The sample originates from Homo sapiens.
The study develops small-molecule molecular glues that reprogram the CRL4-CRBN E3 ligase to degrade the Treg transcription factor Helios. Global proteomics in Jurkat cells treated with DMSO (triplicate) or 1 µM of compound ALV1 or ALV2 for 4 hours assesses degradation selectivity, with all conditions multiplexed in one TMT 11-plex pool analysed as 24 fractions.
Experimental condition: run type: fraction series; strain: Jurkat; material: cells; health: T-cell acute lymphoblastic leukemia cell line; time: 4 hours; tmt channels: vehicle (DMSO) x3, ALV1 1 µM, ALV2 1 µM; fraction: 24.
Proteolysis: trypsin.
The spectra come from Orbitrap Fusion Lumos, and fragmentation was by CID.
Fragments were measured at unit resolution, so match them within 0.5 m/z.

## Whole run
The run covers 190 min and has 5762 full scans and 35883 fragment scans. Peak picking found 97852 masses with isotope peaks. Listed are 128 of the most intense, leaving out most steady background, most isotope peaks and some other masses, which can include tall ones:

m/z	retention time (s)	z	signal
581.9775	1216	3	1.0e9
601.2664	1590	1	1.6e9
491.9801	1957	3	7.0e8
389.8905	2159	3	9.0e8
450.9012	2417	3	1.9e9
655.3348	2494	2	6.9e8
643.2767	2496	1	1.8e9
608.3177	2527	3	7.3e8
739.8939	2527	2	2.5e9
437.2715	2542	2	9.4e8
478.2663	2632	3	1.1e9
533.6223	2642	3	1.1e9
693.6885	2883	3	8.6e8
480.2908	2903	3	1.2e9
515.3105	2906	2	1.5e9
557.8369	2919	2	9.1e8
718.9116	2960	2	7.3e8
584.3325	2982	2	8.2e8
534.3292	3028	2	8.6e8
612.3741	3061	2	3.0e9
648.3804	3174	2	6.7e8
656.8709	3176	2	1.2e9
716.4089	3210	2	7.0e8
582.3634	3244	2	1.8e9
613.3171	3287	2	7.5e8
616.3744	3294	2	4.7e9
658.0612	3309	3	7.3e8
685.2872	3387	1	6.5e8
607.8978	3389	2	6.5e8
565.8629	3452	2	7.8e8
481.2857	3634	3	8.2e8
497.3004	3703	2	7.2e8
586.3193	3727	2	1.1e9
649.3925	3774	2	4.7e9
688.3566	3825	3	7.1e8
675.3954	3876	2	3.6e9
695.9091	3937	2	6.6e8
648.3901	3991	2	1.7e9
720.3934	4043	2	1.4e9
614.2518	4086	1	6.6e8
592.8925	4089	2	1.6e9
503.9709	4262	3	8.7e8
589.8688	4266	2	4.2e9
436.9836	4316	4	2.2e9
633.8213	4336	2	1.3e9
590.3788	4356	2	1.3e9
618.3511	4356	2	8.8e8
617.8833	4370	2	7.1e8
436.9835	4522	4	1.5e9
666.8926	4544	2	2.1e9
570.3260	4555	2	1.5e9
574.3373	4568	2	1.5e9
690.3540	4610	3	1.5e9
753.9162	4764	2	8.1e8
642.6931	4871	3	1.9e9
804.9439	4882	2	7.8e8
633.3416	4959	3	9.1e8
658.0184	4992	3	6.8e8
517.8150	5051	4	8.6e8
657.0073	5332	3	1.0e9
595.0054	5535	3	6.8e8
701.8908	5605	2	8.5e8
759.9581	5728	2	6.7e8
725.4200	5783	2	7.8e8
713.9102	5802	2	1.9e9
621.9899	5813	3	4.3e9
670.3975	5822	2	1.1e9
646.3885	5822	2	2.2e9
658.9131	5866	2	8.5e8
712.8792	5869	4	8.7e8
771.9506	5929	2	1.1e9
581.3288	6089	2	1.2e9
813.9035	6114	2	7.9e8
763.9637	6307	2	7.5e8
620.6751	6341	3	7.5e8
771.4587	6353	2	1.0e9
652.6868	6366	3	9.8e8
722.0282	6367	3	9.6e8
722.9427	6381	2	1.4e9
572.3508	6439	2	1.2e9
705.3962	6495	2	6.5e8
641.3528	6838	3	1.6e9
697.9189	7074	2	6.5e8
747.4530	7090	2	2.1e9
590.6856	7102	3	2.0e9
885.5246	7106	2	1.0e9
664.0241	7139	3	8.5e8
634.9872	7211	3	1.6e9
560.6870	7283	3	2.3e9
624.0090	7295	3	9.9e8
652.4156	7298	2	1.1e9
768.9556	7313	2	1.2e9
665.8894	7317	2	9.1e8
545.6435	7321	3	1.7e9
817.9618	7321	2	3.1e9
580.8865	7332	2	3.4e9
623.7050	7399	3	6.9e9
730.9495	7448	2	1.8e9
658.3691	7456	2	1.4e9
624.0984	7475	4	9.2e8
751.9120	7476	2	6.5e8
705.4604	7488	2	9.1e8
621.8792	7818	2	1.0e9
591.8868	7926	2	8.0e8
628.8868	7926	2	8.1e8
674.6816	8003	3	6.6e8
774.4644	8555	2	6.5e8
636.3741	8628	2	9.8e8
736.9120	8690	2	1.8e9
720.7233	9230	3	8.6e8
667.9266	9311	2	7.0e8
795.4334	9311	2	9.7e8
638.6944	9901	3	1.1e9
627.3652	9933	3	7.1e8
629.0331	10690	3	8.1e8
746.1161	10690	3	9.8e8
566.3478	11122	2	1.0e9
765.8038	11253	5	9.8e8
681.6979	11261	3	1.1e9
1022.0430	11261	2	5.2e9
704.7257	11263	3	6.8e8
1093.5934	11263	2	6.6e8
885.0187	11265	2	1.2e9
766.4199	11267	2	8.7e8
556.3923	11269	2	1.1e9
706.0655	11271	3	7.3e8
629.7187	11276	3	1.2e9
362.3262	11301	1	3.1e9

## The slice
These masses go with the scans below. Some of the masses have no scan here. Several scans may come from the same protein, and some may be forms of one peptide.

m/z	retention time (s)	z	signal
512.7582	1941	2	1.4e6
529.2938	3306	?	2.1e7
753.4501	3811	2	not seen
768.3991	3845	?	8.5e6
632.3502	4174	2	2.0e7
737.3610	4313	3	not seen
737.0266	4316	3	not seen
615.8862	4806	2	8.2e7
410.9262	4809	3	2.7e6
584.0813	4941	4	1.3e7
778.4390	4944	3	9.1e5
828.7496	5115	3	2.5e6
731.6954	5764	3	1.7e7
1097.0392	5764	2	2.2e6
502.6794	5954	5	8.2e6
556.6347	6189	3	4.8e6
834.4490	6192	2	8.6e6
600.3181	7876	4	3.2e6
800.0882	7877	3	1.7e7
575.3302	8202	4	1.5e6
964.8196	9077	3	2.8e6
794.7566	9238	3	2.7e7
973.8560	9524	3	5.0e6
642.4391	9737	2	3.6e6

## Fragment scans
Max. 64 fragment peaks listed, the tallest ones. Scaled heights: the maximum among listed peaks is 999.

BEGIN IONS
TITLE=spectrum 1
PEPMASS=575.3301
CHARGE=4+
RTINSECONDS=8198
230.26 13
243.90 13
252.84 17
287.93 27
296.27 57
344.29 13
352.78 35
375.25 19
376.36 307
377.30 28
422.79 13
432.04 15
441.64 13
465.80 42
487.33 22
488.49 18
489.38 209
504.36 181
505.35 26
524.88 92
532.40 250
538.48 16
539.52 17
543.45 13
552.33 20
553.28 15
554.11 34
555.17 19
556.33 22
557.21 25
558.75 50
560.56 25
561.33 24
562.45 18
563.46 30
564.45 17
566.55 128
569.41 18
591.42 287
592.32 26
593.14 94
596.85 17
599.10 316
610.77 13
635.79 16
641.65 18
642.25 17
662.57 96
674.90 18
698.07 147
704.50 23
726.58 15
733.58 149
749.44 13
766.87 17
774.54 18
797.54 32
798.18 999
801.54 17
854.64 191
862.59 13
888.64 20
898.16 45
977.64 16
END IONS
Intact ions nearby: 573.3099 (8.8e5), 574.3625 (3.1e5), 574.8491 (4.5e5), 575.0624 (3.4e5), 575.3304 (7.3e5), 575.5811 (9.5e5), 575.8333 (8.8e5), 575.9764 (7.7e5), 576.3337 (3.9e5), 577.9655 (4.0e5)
Sequences that fit: {"[+229.1629]-K[+229.1629]YEEALMAAEISQK[+229.1629]": "99%"}
From: Vacuolar protein sorting-associated protein 41 homolog (VPS41, P49754)
Matched peaks: 296.27 -> y3++; 352.78 -> y4++; 376.36 -> y1; 377.30 -> y1 isotope; 487.33 -> y2-NH3; 504.36 -> y2; 505.35 -> y2 isotope; 554.11 -> y8++; 591.42 -> y3; 592.32 -> y3 isotope; 662.57 -> b7++; 698.07 -> b8++; 704.50 -> y4; 733.58 -> b9++ or b2-NH3; 798.18 -> b10++; 854.64 -> b11++; 898.16 -> b12++

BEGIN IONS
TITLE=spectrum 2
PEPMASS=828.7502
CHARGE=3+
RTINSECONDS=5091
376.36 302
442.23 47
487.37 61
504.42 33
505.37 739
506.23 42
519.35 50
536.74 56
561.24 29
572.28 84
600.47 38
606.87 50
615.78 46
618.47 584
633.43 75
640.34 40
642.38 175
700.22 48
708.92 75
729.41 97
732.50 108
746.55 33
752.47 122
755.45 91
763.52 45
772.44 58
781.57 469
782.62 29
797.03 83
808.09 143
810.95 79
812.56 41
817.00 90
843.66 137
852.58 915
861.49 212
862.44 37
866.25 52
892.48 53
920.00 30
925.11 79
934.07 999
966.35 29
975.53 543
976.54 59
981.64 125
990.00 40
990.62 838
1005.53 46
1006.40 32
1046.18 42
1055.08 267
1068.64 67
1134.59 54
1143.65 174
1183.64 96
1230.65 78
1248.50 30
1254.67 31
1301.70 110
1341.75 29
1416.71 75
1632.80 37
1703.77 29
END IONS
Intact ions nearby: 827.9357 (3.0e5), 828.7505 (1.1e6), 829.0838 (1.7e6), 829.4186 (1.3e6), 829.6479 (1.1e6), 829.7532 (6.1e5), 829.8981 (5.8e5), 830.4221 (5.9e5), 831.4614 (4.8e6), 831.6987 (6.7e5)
Sequences that fit: {"[+229.1629]-M[+15.9949]AANVENPASADSEAYIEK[+229.1629]": "99%"}
From: Kinesin-like protein KIF13B (KIF13B, Q9NQT8)
Matched peaks: 376.36 -> y1; 487.37 -> y2-H2O; 505.37 -> y2; 506.23 -> y2 isotope; 519.35 -> b3; 572.28 -> b9++; 600.47 -> y3-H2O; 606.87 -> b10-H2O++; 615.78 -> b10++; 618.47 -> y3; 633.43 -> b4; 642.38 -> b11-H2O++; 708.92 -> b12++; 732.50 -> b5; 746.55 -> y12-H2O++; 752.47 -> b13++; 755.45 -> y12++; 763.52 -> y4-H2O; 781.57 -> y4; 782.62 -> y4 isotope; 808.09 -> b14-H2O++; 812.56 -> y13++; 817.00 -> b14++; 843.66 -> b15-H2O++; 852.58 -> y5; 861.49 -> b6; 862.44 -> b6 isotope; 925.11 -> b16-H2O++; 934.07 -> b16++; 975.53 -> b7; 976.54 -> b7 isotope; 981.64 -> y6; 990.62 -> b17++; 1068.64 -> y7; 1143.65 -> b9; 1183.64 -> y8; 1230.65 -> b10; 1254.67 -> y9; 1301.70 -> b11; 1341.75 -> y10; 1416.71 -> b12; 1632.80 -> b14; 1703.77 -> b15

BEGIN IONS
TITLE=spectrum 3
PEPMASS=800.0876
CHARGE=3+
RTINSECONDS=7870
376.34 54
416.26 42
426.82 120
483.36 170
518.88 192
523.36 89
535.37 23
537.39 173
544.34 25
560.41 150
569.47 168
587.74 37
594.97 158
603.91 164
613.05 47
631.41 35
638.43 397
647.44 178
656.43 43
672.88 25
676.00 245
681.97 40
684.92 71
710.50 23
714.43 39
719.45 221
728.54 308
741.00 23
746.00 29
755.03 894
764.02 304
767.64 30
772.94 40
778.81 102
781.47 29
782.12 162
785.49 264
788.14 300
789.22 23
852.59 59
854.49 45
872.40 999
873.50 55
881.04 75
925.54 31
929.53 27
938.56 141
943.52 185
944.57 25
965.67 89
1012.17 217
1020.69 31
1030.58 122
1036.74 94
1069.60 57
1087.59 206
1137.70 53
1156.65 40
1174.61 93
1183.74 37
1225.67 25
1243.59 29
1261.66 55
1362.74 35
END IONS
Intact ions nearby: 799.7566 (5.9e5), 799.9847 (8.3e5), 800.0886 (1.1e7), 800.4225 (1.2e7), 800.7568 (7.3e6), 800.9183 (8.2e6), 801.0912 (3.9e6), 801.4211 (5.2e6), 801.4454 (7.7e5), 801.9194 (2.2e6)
Sequences that fit: {"[+229.1629]-HGIPFALATSSGSASFDM[+15.9949]K[+229.1629]": "99%"}
From: Pseudouridine-5'-phosphatase (PUDP, Q08623)
Matched peaks: 376.34 -> y1; 426.82 -> b6++; 483.36 -> b7++; 518.88 -> b8++; 523.36 -> y2; 537.39 -> b3; 544.34 -> y8++; 560.41 -> b9-H2O++; 569.47 -> b9++; 587.74 -> y9++; 603.91 -> b10-H2O++; 613.05 -> b10++; 631.41 -> y10++; 638.43 -> y3; 647.44 -> b11-H2O++; 656.43 -> b11++; 672.88 -> y11-H2O++; 676.00 -> b12-H2O++; 681.97 -> y11++; 684.92 -> b12++; 719.45 -> b13-H2O++; 728.54 -> b13++; 755.03 -> b14-H2O++; 764.02 -> b14++; 781.47 -> b5; 785.49 -> y4; 852.59 -> b6; 854.49 -> y5-H2O; 872.40 -> y5; 873.50 -> y5 isotope; 881.04 -> b16++; 925.54 -> y6-H2O; 929.53 -> b17-H2O++; 938.56 -> b17++; 943.52 -> y6; 944.57 -> y6 isotope; 965.67 -> b7; 1012.17 -> b18++; 1030.58 -> y7; 1036.74 -> b8; 1069.60 -> y8-H2O; 1087.59 -> y8; 1137.70 -> b9; 1156.65 -> y9-H2O; 1174.61 -> y9; 1243.59 -> y10-H2O; 1261.66 -> y10; 1362.74 -> y11

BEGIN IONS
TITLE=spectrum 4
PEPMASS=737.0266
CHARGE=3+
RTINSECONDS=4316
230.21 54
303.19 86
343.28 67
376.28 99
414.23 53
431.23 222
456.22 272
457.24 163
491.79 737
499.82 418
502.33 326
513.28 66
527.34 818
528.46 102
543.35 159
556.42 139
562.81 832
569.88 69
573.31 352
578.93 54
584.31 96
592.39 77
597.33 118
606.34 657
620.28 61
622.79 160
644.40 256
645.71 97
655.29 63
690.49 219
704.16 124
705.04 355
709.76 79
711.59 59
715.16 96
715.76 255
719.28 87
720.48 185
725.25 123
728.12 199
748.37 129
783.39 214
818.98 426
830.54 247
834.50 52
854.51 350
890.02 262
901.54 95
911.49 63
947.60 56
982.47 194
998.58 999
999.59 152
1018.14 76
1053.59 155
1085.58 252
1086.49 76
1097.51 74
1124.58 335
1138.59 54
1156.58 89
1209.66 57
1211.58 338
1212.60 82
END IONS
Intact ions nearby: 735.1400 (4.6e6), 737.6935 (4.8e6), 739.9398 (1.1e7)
Sequences that fit: {"[+229.1629]-DM[+15.9949]GAQYAAASPAWAAAQQR": "99%"}
From: AT-rich interactive domain-containing protein 1B (ARID1B, Q8NFD5)
Matched peaks: 303.19 -> y2; 414.23 -> y3-NH3; 431.23 -> y3; 456.22 -> b6++; 499.82 -> y9++; 502.33 -> y4; 527.34 -> b8++; 543.35 -> y10++; 562.81 -> b9++; 569.88 -> y11-H2O++; 573.31 -> y5; 578.93 -> y11++; 592.39 -> a4; 597.33 -> b10-H2O++; 606.34 -> b10++; 620.28 -> b4; 644.40 -> y6; 655.29 -> b11++; 690.49 -> b12++; 748.37 -> b5; 783.39 -> b13++; 818.98 -> b14++; 830.54 -> y7; 854.51 -> b15++; 890.02 -> b16++; 901.54 -> y8; 911.49 -> b6; 982.47 -> b7; 998.58 -> y9; 999.59 -> y9 isotope; 1018.14 -> b18++; 1053.59 -> b8; 1085.58 -> y10; 1086.49 -> y10 isotope; 1124.58 -> b9; 1138.59 -> y11-H2O; 1156.58 -> y11; 1209.66 -> y12-H2O; 1211.58 -> b10; 1212.60 -> b10 isotope

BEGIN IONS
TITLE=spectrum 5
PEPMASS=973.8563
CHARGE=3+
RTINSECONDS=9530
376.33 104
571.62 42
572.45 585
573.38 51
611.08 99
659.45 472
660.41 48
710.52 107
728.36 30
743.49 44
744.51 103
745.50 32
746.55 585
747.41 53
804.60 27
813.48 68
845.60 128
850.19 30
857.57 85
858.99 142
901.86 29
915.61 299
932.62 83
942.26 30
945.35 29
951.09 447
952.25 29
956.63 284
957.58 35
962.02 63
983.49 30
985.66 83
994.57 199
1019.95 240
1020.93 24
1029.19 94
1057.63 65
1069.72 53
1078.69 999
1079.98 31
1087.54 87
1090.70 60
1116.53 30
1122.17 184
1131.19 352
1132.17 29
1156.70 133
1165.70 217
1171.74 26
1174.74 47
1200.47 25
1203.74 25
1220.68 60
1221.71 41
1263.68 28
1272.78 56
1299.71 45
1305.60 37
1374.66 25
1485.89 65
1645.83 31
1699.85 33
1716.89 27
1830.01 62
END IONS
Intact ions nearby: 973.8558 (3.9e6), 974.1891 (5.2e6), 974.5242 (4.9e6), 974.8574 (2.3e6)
Sequences that fit: {"[+229.1629]-TDQGILVTNQDAC[+57.0215]ALASSVSSPVK[+229.1629]": "99%"}
From: MAX gene-associated protein (MGA, Q8IWI9)
Matched peaks: 376.33 -> y1; 572.45 -> y3; 573.38 -> y3 isotope; 659.45 -> y4; 660.41 -> y4 isotope; 743.49 -> b12++; 744.51 -> b5; 745.50 -> b5 isotope; 746.55 -> y5; 747.41 -> y5 isotope; 845.60 -> y6; 857.57 -> b6; 858.99 -> b14++; 915.61 -> b15++ or y7-NH3; 932.62 -> y7; 951.09 -> b16++; 956.63 -> b7; 957.58 -> b7 isotope; 985.66 -> b17-H2O++; 994.57 -> b17++; 1029.19 -> b18-H2O++; 1057.63 -> b8; 1078.69 -> b19-H2O++; 1087.54 -> b19++; 1090.70 -> y9; 1122.17 -> b20-H2O++; 1131.19 -> b20++; 1165.70 -> b21-H2O++; 1171.74 -> b9; 1174.74 -> b21++; 1203.74 -> y10; 1263.68 -> b23-H2O++; 1272.78 -> b23++; 1299.71 -> b10; 1485.89 -> b12; 1645.83 -> b13; 1699.85 -> b14-NH3; 1716.89 -> b14; 1830.01 -> b15

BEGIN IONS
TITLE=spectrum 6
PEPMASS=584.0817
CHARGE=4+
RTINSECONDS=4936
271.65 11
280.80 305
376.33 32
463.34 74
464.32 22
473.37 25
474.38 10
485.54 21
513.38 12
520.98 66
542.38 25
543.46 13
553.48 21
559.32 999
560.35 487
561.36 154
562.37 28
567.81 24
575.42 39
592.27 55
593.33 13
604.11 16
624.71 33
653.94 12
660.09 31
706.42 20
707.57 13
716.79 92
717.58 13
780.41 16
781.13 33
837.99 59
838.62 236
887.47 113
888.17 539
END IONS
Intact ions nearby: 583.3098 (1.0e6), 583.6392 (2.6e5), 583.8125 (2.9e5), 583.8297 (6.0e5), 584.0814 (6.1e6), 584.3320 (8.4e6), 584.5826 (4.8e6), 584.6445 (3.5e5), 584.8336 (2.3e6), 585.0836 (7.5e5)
Sequences that fit: {"[+229.1629]-EYALPQHHLIQDVPSK[+229.1629]": "99%"}
From: Zinc finger BED domain-containing protein 4 (ZBED4, O75132)
Matched peaks: 280.80 -> y3++; 376.33 -> y1; 463.34 -> y2; 464.32 -> y2 isotope; 542.38 -> y3-H2O; 559.32 -> b12+++; 660.09 -> b9++; 706.42 -> b4; 716.79 -> b10++; 837.99 -> b12++; 887.47 -> b13++

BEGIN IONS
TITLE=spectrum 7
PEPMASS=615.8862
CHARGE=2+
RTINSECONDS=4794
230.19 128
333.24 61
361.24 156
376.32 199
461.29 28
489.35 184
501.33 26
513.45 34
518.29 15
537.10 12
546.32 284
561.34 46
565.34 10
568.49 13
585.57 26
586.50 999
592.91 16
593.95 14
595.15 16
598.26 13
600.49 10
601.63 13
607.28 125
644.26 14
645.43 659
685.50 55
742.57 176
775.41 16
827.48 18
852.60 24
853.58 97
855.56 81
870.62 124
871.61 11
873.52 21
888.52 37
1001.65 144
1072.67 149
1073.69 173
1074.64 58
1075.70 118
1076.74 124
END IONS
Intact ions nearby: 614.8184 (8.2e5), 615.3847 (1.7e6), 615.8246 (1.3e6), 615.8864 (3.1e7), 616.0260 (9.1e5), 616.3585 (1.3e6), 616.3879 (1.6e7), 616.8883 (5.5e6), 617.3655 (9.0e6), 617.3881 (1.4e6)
Sequences that fit: {"[+229.1629]-MQGVPLK[+229.1629]": "99%"}
From: DNA-binding protein SATB1 (SATB1, Q01826)
Matched peaks: 333.24 -> a1; 361.24 -> b1; 376.32 -> y1; 461.29 -> a2; 489.35 -> b2 or y2; 546.32 -> b3; 568.49 -> y3-H2O; 586.50 -> y3; 645.43 -> b4; 685.50 -> y4; 742.57 -> y5; 852.60 -> y6-H2O; 853.58 -> y6-NH3; 855.56 -> b6; 870.62 -> y6; 871.61 -> y6 isotope

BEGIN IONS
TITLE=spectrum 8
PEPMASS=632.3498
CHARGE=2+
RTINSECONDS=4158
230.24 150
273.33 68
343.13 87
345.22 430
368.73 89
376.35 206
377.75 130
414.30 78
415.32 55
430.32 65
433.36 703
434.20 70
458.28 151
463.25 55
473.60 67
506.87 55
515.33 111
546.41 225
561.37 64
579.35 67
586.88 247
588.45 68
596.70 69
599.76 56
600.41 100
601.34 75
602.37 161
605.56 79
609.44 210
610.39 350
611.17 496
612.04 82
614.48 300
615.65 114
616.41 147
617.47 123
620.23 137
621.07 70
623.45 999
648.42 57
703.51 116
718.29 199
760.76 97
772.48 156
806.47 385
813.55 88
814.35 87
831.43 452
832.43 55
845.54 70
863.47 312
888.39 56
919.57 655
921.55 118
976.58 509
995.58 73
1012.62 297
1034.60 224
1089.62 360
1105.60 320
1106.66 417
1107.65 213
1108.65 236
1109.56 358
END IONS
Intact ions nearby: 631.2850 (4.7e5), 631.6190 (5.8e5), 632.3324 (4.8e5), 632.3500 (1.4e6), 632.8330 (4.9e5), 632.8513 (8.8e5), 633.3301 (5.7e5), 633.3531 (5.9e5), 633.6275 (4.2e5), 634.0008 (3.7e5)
Sequences that fit: {"[+229.1629]-DLGTSC[+57.0215]LIR": "99%"}
From: Zinc finger BED domain-containing protein 4 (ZBED4, O75132)
Matched peaks: 345.22 -> b1; 430.32 -> a2; 458.28 -> b2; 515.33 -> b3; 561.37 -> y4; 588.45 -> a4; 616.41 -> b4; 623.45 -> p-H2O++; 648.42 -> y5; 703.51 -> b5; 806.47 -> y7; 845.54 -> b6-H2O; 863.47 -> b6; 919.57 -> y8; 976.58 -> b7; 1089.62 -> b8

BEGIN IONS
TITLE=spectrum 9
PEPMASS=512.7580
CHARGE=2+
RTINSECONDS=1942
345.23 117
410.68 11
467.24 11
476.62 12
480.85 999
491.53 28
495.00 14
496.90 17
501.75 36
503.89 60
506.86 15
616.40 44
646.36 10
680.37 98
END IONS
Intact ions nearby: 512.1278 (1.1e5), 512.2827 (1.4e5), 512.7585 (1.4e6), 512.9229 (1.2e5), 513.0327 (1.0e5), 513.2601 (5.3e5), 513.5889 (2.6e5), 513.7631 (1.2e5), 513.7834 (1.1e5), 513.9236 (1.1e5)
Sequences that fit: {"[+229.1629]-DPFGGM[+15.9949]R": "90%"}
From: AT-rich interactive domain-containing protein 1B (ARID1B, Q8NFD5)
Matched peaks: 345.23 -> b1; 503.89 -> p-H2O++; 680.37 -> y6

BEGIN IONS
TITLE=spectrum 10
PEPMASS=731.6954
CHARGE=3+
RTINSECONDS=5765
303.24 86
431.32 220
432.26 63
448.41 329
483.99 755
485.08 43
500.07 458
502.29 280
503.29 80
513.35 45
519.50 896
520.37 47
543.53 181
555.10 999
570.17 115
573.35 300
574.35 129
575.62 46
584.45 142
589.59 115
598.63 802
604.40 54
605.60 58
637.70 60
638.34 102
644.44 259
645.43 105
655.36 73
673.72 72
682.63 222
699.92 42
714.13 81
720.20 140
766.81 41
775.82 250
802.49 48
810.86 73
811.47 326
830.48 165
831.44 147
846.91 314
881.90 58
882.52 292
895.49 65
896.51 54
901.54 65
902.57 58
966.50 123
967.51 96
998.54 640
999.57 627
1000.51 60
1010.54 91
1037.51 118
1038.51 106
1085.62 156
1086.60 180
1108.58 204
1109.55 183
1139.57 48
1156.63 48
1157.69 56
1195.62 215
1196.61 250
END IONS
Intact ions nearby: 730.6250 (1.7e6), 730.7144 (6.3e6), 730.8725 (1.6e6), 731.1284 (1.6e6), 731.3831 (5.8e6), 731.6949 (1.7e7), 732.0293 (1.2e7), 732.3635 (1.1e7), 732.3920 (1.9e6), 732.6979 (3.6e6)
Relative to scan 4, the neutral mass is about 15.99 Da lighter. The peaks in common include that scan's y6, y7, y8, y9, y9++, y10, y10++ and y11. Shifted by that mass, divided by the ion's charge: that scan's b4 to 604.40, b6 to 895.49, b7 to 966.50, b8 to 1037.51, b8++ to 519.50.
Sequences that fit: {"[+229.1629]-DMGAQYAAASPAWAAAQQR": "99%"}
From: AT-rich interactive domain-containing protein 1B (ARID1B, Q8NFD5)
Matched peaks: 303.24 -> y2; 431.32 -> y3; 432.26 -> y3 isotope; 448.41 -> a2 or b6++; 483.99 -> b7++; 500.07 -> y9++; 502.29 -> y4; 503.29 -> y4 isotope; 519.50 -> b8++; 543.53 -> y10++; 555.10 -> b9++; 573.35 -> y5; 574.35 -> y5 isotope; 598.63 -> b10++; 604.40 -> b4; 644.44 -> y6; 645.43 -> y6 isotope; 682.63 -> b12++; 775.82 -> b13++; 810.86 -> b14++; 830.48 -> y7; 846.91 -> b15++; 881.90 -> b16++; 895.49 -> b6; 901.54 -> y8; 966.50 -> b7; 967.51 -> b7 isotope; 998.54 -> y9; 1037.51 -> b8; 1085.62 -> y10; 1108.58 -> b9; 1139.57 -> y11-NH3; 1156.63 -> y11; 1195.62 -> b10

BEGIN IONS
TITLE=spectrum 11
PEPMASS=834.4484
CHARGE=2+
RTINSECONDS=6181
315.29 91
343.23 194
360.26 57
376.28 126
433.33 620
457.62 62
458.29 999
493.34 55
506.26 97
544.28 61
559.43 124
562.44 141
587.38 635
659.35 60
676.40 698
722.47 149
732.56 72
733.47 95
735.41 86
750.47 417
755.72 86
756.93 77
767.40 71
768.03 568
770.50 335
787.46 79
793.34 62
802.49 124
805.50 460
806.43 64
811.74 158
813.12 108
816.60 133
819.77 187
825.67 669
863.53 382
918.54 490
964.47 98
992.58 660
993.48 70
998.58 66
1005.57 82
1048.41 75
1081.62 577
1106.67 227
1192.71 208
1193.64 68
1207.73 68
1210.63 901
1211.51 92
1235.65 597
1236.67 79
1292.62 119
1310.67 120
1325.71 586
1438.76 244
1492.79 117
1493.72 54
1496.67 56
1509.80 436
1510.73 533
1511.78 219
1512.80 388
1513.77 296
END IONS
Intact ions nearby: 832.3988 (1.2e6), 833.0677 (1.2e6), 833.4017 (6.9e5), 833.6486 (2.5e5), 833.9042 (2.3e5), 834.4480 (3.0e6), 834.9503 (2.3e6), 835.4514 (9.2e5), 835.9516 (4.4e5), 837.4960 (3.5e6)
Sequences that fit: {"[+229.1629]-LDEYLENEGK[+229.1629]": "99%"}
From: MAX gene-associated protein (MGA, Q8IWI9)
Matched peaks: 315.29 -> a1; 343.23 -> b1; 376.28 -> y1; 433.33 -> y2; 458.29 -> b2; 544.28 -> y3-H2O; 559.43 -> a3; 562.44 -> y3; 587.38 -> b3; 659.35 -> y4-NH3; 676.40 -> y4; 722.47 -> a4; 732.56 -> b4-H2O; 750.47 -> b4; 787.46 -> y5-H2O; 805.50 -> y5; 806.43 -> y5 isotope; 825.67 -> p-H2O++; 863.53 -> b5; 918.54 -> y6; 992.58 -> b6; 993.48 -> b6 isotope; 1081.62 -> y7; 1106.67 -> b7; 1192.71 -> y8-H2O; 1207.73 -> a8; 1210.63 -> y8; 1211.51 -> y8 isotope; 1235.65 -> b8; 1236.67 -> b8 isotope; 1292.62 -> b9; 1325.71 -> y9

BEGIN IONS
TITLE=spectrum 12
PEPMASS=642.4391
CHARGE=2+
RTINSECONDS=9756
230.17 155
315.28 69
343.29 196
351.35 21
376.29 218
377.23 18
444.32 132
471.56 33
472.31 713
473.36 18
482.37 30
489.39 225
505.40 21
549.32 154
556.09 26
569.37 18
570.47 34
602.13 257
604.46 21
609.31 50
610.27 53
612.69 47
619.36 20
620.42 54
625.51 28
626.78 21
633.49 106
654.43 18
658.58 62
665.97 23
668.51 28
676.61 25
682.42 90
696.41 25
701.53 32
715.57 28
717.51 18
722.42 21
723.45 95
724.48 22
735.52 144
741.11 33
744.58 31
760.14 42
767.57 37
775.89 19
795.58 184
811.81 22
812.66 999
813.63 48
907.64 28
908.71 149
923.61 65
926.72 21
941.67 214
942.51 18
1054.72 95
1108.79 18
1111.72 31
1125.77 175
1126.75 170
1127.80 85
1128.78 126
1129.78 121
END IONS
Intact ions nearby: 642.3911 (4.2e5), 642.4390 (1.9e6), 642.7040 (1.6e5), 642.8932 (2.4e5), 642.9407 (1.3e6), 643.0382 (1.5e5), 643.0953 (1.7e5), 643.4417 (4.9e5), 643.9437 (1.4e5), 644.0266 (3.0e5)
Sequences that fit: {"[+229.1629]-LEPLILK[+229.1629]": "65%", "[+229.1629]-IEPILLK[+229.1629]": "10%", "[+229.1629]-LEPILLK[+229.1629]": "10%", "[+229.1629]-LEPLLLK[+229.1629]": "10%"}
From: Phospholipase DDHD1 (DDHD1, Q8NEL9) (or a close relative)
Matched peaks (best match): 315.28 -> a1; 343.29 -> b1; 376.29 -> y1; 377.23 -> y1 isotope; 444.32 -> a2; 472.31 -> b2; 473.36 -> b2 isotope; 489.39 -> y2; 569.37 -> b3; 633.49 -> p-H2O++; 682.42 -> b4; 715.57 -> y4; 767.57 -> a5; 795.58 -> b5; 812.66 -> y5; 813.63 -> y5 isotope; 908.71 -> b6; 923.61 -> y6-H2O; 941.67 -> y6; 942.51 -> y6 isotope

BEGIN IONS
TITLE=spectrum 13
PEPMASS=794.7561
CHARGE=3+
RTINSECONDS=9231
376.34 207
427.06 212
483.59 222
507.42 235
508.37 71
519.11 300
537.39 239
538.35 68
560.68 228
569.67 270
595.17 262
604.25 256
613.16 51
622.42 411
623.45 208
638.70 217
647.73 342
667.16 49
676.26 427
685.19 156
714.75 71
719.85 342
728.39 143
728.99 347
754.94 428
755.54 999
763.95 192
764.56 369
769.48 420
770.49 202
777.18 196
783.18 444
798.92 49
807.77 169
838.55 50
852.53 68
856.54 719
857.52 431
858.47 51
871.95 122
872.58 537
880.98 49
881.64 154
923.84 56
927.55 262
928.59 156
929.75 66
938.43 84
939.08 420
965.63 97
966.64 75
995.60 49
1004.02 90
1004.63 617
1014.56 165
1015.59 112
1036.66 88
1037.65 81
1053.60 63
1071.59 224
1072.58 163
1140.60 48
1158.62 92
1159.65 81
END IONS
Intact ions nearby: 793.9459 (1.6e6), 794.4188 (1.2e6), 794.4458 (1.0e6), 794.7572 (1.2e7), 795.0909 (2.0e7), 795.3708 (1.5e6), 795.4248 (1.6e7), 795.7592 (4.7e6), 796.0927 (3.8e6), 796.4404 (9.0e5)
Compared with scan 3, this peptide measures about 15.99 Da lighter. The peaks in common include scan 3's b9++, b10++, b12++, b13++, b14++, b16++, b17++ and y1. Shifted by that mass, divided by the ion's charge: that scan's b18++ to 1004.02, y2 to 507.42, y3 to 622.42, y4 to 769.48, y5 to 856.54.
Sequences that fit: {"[+229.1629]-HGIPFALATSSGSASFDMK[+229.1629]": "99%"}
From: Pseudouridine-5'-phosphatase (PUDP, Q08623)
Matched peaks: 376.34 -> y1; 427.06 -> b6++; 483.59 -> b7++; 507.42 -> y2; 508.37 -> y2 isotope; 519.11 -> b8++; 537.39 -> b3; 538.35 -> b3 isotope; 569.67 -> b9++; 613.16 -> b10++; 622.42 -> y3; 685.19 -> b12++; 728.39 -> b13++; 754.94 -> b14-H2O++; 763.95 -> b14++; 769.48 -> y4; 770.49 -> y4 isotope; 807.77 -> b15++; 838.55 -> y5-H2O; 852.53 -> b6; 856.54 -> y5; 857.52 -> y5 isotope; 880.98 -> b16++; 923.84 -> y16++; 927.55 -> y6; 928.59 -> y6 isotope; 938.43 -> b17++; 965.63 -> b7; 966.64 -> b7 isotope; 1004.02 -> b18++; 1014.56 -> y7; 1015.59 -> y7 isotope; 1036.66 -> b8; 1053.60 -> y8-H2O; 1071.59 -> y8; 1072.58 -> y8 isotope; 1140.60 -> y9-H2O; 1158.62 -> y9; 1159.65 -> y9 isotope

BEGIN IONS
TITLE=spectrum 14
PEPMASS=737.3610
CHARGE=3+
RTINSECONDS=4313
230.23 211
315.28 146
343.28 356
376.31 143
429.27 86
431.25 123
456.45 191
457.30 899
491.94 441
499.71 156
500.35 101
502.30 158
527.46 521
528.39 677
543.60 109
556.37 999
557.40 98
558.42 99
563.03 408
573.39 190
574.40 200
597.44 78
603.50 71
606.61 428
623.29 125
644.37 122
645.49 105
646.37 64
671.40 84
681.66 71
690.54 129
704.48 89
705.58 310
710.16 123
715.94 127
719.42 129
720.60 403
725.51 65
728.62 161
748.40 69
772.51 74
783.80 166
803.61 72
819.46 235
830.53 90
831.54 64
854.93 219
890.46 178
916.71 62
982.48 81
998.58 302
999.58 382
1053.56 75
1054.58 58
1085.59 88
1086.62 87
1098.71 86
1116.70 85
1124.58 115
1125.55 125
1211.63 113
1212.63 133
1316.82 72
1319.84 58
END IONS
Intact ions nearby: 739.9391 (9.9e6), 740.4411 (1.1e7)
Sequences that fit: {"[+229.1629]-DM[+15.9949]GAQYAAASPAWAAAQQR selected as M+1": "95%"}
From: AT-rich interactive domain-containing protein 1B (ARID1B, Q8NFD5)
Matched peaks: 431.25 -> y3; 456.45 -> b6++; 491.94 -> b7++ or b2; 499.71 -> y9++; 502.30 -> y4; 527.46 -> b8++; 543.60 -> y10++; 563.03 -> b9++; 573.39 -> y5; 597.44 -> b10-H2O++; 606.61 -> b10++; 644.37 -> y6; 690.54 -> b12++; 748.40 -> b5; 783.80 -> b13++; 830.53 -> y7; 982.48 -> b7; 998.58 -> y9; 1053.56 -> b8; 1054.58 -> b8 isotope; 1085.59 -> y10; 1124.58 -> b9; 1211.63 -> b10

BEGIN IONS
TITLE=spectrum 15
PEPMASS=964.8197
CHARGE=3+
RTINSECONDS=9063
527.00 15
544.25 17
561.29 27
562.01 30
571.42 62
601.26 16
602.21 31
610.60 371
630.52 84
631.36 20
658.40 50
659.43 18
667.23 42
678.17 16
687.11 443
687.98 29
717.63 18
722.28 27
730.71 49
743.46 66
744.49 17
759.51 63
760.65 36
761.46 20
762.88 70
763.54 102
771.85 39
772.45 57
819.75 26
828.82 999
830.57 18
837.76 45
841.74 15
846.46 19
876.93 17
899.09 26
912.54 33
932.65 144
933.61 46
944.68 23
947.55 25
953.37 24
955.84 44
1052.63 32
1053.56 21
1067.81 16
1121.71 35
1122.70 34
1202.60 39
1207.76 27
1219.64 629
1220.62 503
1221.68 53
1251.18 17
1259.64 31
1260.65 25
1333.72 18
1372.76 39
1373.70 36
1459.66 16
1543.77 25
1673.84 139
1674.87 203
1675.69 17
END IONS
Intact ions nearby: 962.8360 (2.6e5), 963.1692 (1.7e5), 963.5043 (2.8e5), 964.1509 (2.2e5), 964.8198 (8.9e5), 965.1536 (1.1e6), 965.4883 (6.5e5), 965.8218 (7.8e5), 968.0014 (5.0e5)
Sequences that fit: {"[+229.1629]-EPTSVSENEGISTIPS[+79.9663]PVTSPVLSR": "98%"}
From: Phospholipase DDHD1 (DDHD1, Q8NEL9)
Matched peaks: 571.42 -> y5; 610.60 -> y11++; 630.52 -> b10++; 658.40 -> y6; 659.43 -> y6 isotope; 687.11 -> b11++; 743.46 -> b5; 744.49 -> b5 isotope; 759.51 -> y7; 760.65 -> y7 isotope; 828.82 -> b14-H2O++; 932.65 -> p-H3PO4+++; 1121.71 -> y11-H3PO4; 1219.64 -> y11; 1220.62 -> y11 isotope; 1372.76 -> b11; 1373.70 -> b11 isotope; 1543.77 -> b13-NH3; 1673.84 -> b14

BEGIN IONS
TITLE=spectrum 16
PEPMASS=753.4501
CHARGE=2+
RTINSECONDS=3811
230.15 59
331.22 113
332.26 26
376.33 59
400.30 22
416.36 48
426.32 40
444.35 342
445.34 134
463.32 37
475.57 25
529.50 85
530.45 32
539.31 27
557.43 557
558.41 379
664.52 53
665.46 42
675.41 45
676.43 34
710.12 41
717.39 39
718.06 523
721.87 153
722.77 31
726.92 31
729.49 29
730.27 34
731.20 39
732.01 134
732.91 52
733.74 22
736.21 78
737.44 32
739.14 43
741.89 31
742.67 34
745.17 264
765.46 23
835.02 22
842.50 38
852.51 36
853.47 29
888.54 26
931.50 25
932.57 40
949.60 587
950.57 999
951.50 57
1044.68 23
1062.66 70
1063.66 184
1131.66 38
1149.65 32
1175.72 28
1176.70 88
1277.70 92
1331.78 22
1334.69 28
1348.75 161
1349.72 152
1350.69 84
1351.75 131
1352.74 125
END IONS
Sequences that fit: {"[+229.1629]-TLLPSTSNSK[+229.1629]": "99%"}
From: MAX gene-associated protein (MGA, Q8IWI9)
Matched peaks: 331.22 -> b1; 376.33 -> y1; 416.36 -> a2; 426.32 -> b2-H2O; 444.35 -> b2; 463.32 -> y2; 529.50 -> a3; 557.43 -> b3; 664.52 -> y4; 765.46 -> y5; 842.50 -> b6; 852.51 -> y6; 931.50 -> y7-H2O; 932.57 -> y7-NH3; 949.60 -> y7; 1044.68 -> y8-H2O; 1062.66 -> y8; 1175.72 -> y9

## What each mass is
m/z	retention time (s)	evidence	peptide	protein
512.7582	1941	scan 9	[+229.1629]-DPFGGM[+15.9949]R	ARID1B
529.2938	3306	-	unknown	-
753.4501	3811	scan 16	[+229.1629]-TLLPSTSNSK[+229.1629]	MGA
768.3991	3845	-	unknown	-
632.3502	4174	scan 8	[+229.1629]-DLGTSC[+57.0215]LIR	ZBED4
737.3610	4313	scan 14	[+229.1629]-DM[+15.9949]GAQYAAASPAWAAAQQR selected as M+1	ARID1B
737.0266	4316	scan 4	[+229.1629]-DM[+15.9949]GAQYAAASPAWAAAQQR	ARID1B
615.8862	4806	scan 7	[+229.1629]-MQGVPLK[+229.1629]	SATB1
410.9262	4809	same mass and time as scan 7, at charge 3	[+229.1629]-MQGVPLK[+229.1629]	SATB1
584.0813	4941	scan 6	[+229.1629]-EYALPQHHLIQDVPSK[+229.1629]	ZBED4
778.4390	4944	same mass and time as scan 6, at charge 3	[+229.1629]-EYALPQHHLIQDVPSK[+229.1629]	ZBED4
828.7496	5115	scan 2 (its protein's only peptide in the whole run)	[+229.1629]-M[+15.9949]AANVENPASADSEAYIEK[+229.1629]	KIF13B (rests on one peptide)
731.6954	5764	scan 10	[+229.1629]-DMGAQYAAASPAWAAAQQR	ARID1B
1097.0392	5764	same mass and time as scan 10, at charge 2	[+229.1629]-DMGAQYAAASPAWAAAQQR	ARID1B
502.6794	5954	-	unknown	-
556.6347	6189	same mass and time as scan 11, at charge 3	[+229.1629]-LDEYLENEGK[+229.1629]	MGA
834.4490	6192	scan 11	[+229.1629]-LDEYLENEGK[+229.1629]	MGA
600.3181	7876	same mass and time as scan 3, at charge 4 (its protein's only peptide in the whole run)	[+229.1629]-HGIPFALATSSGSASFDM[+15.9949]K[+229.1629]	PUDP (rests on one peptide)
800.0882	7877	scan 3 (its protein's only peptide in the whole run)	[+229.1629]-HGIPFALATSSGSASFDM[+15.9949]K[+229.1629]	PUDP (rests on one peptide)
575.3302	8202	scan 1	[+229.1629]-K[+229.1629]YEEALMAAEISQK[+229.1629]	VPS41
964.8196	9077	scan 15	[+229.1629]-EPTSVSENEGISTIPS[+79.9663]PVTSPVLSR	DDHD1
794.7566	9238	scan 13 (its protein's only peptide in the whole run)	[+229.1629]-HGIPFALATSSGSASFDMK[+229.1629]	PUDP (rests on one peptide)
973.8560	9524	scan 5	[+229.1629]-TDQGILVTNQDAC[+57.0215]ALASSVSSPVK[+229.1629]	MGA
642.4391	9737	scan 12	[+229.1629]-LEPLILK[+229.1629] (I or L uncertain)	DDHD1 (or a close relative)

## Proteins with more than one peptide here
- Scans 4, 9, 10 and 14: 2 peptides of AT-rich interactive domain-containing protein 1B (ARID1B, Q8NFD5). These scans cover residues 561-579 and 1350-1356 of its 2319 residues.
- Scans 5, 11 and 16: 3 peptides of MAX gene-associated protein (MGA, Q8IWI9). These scans cover residues 36-59, 827-836 and 1493-1502 of its 3065 residues.
- Scans 6 and 8: 2 peptides of Zinc finger BED domain-containing protein 4 (ZBED4, O75132). These scans cover residues 321-329 and 876-891 of its 1171 residues.
- Scans 12 and 15: 2 peptides of Phospholipase DDHD1 (DDHD1, Q8NEL9). These scans cover residues 668-674 and 708-732 of its 900 residues. 1 of the peptides could also come from a close relative.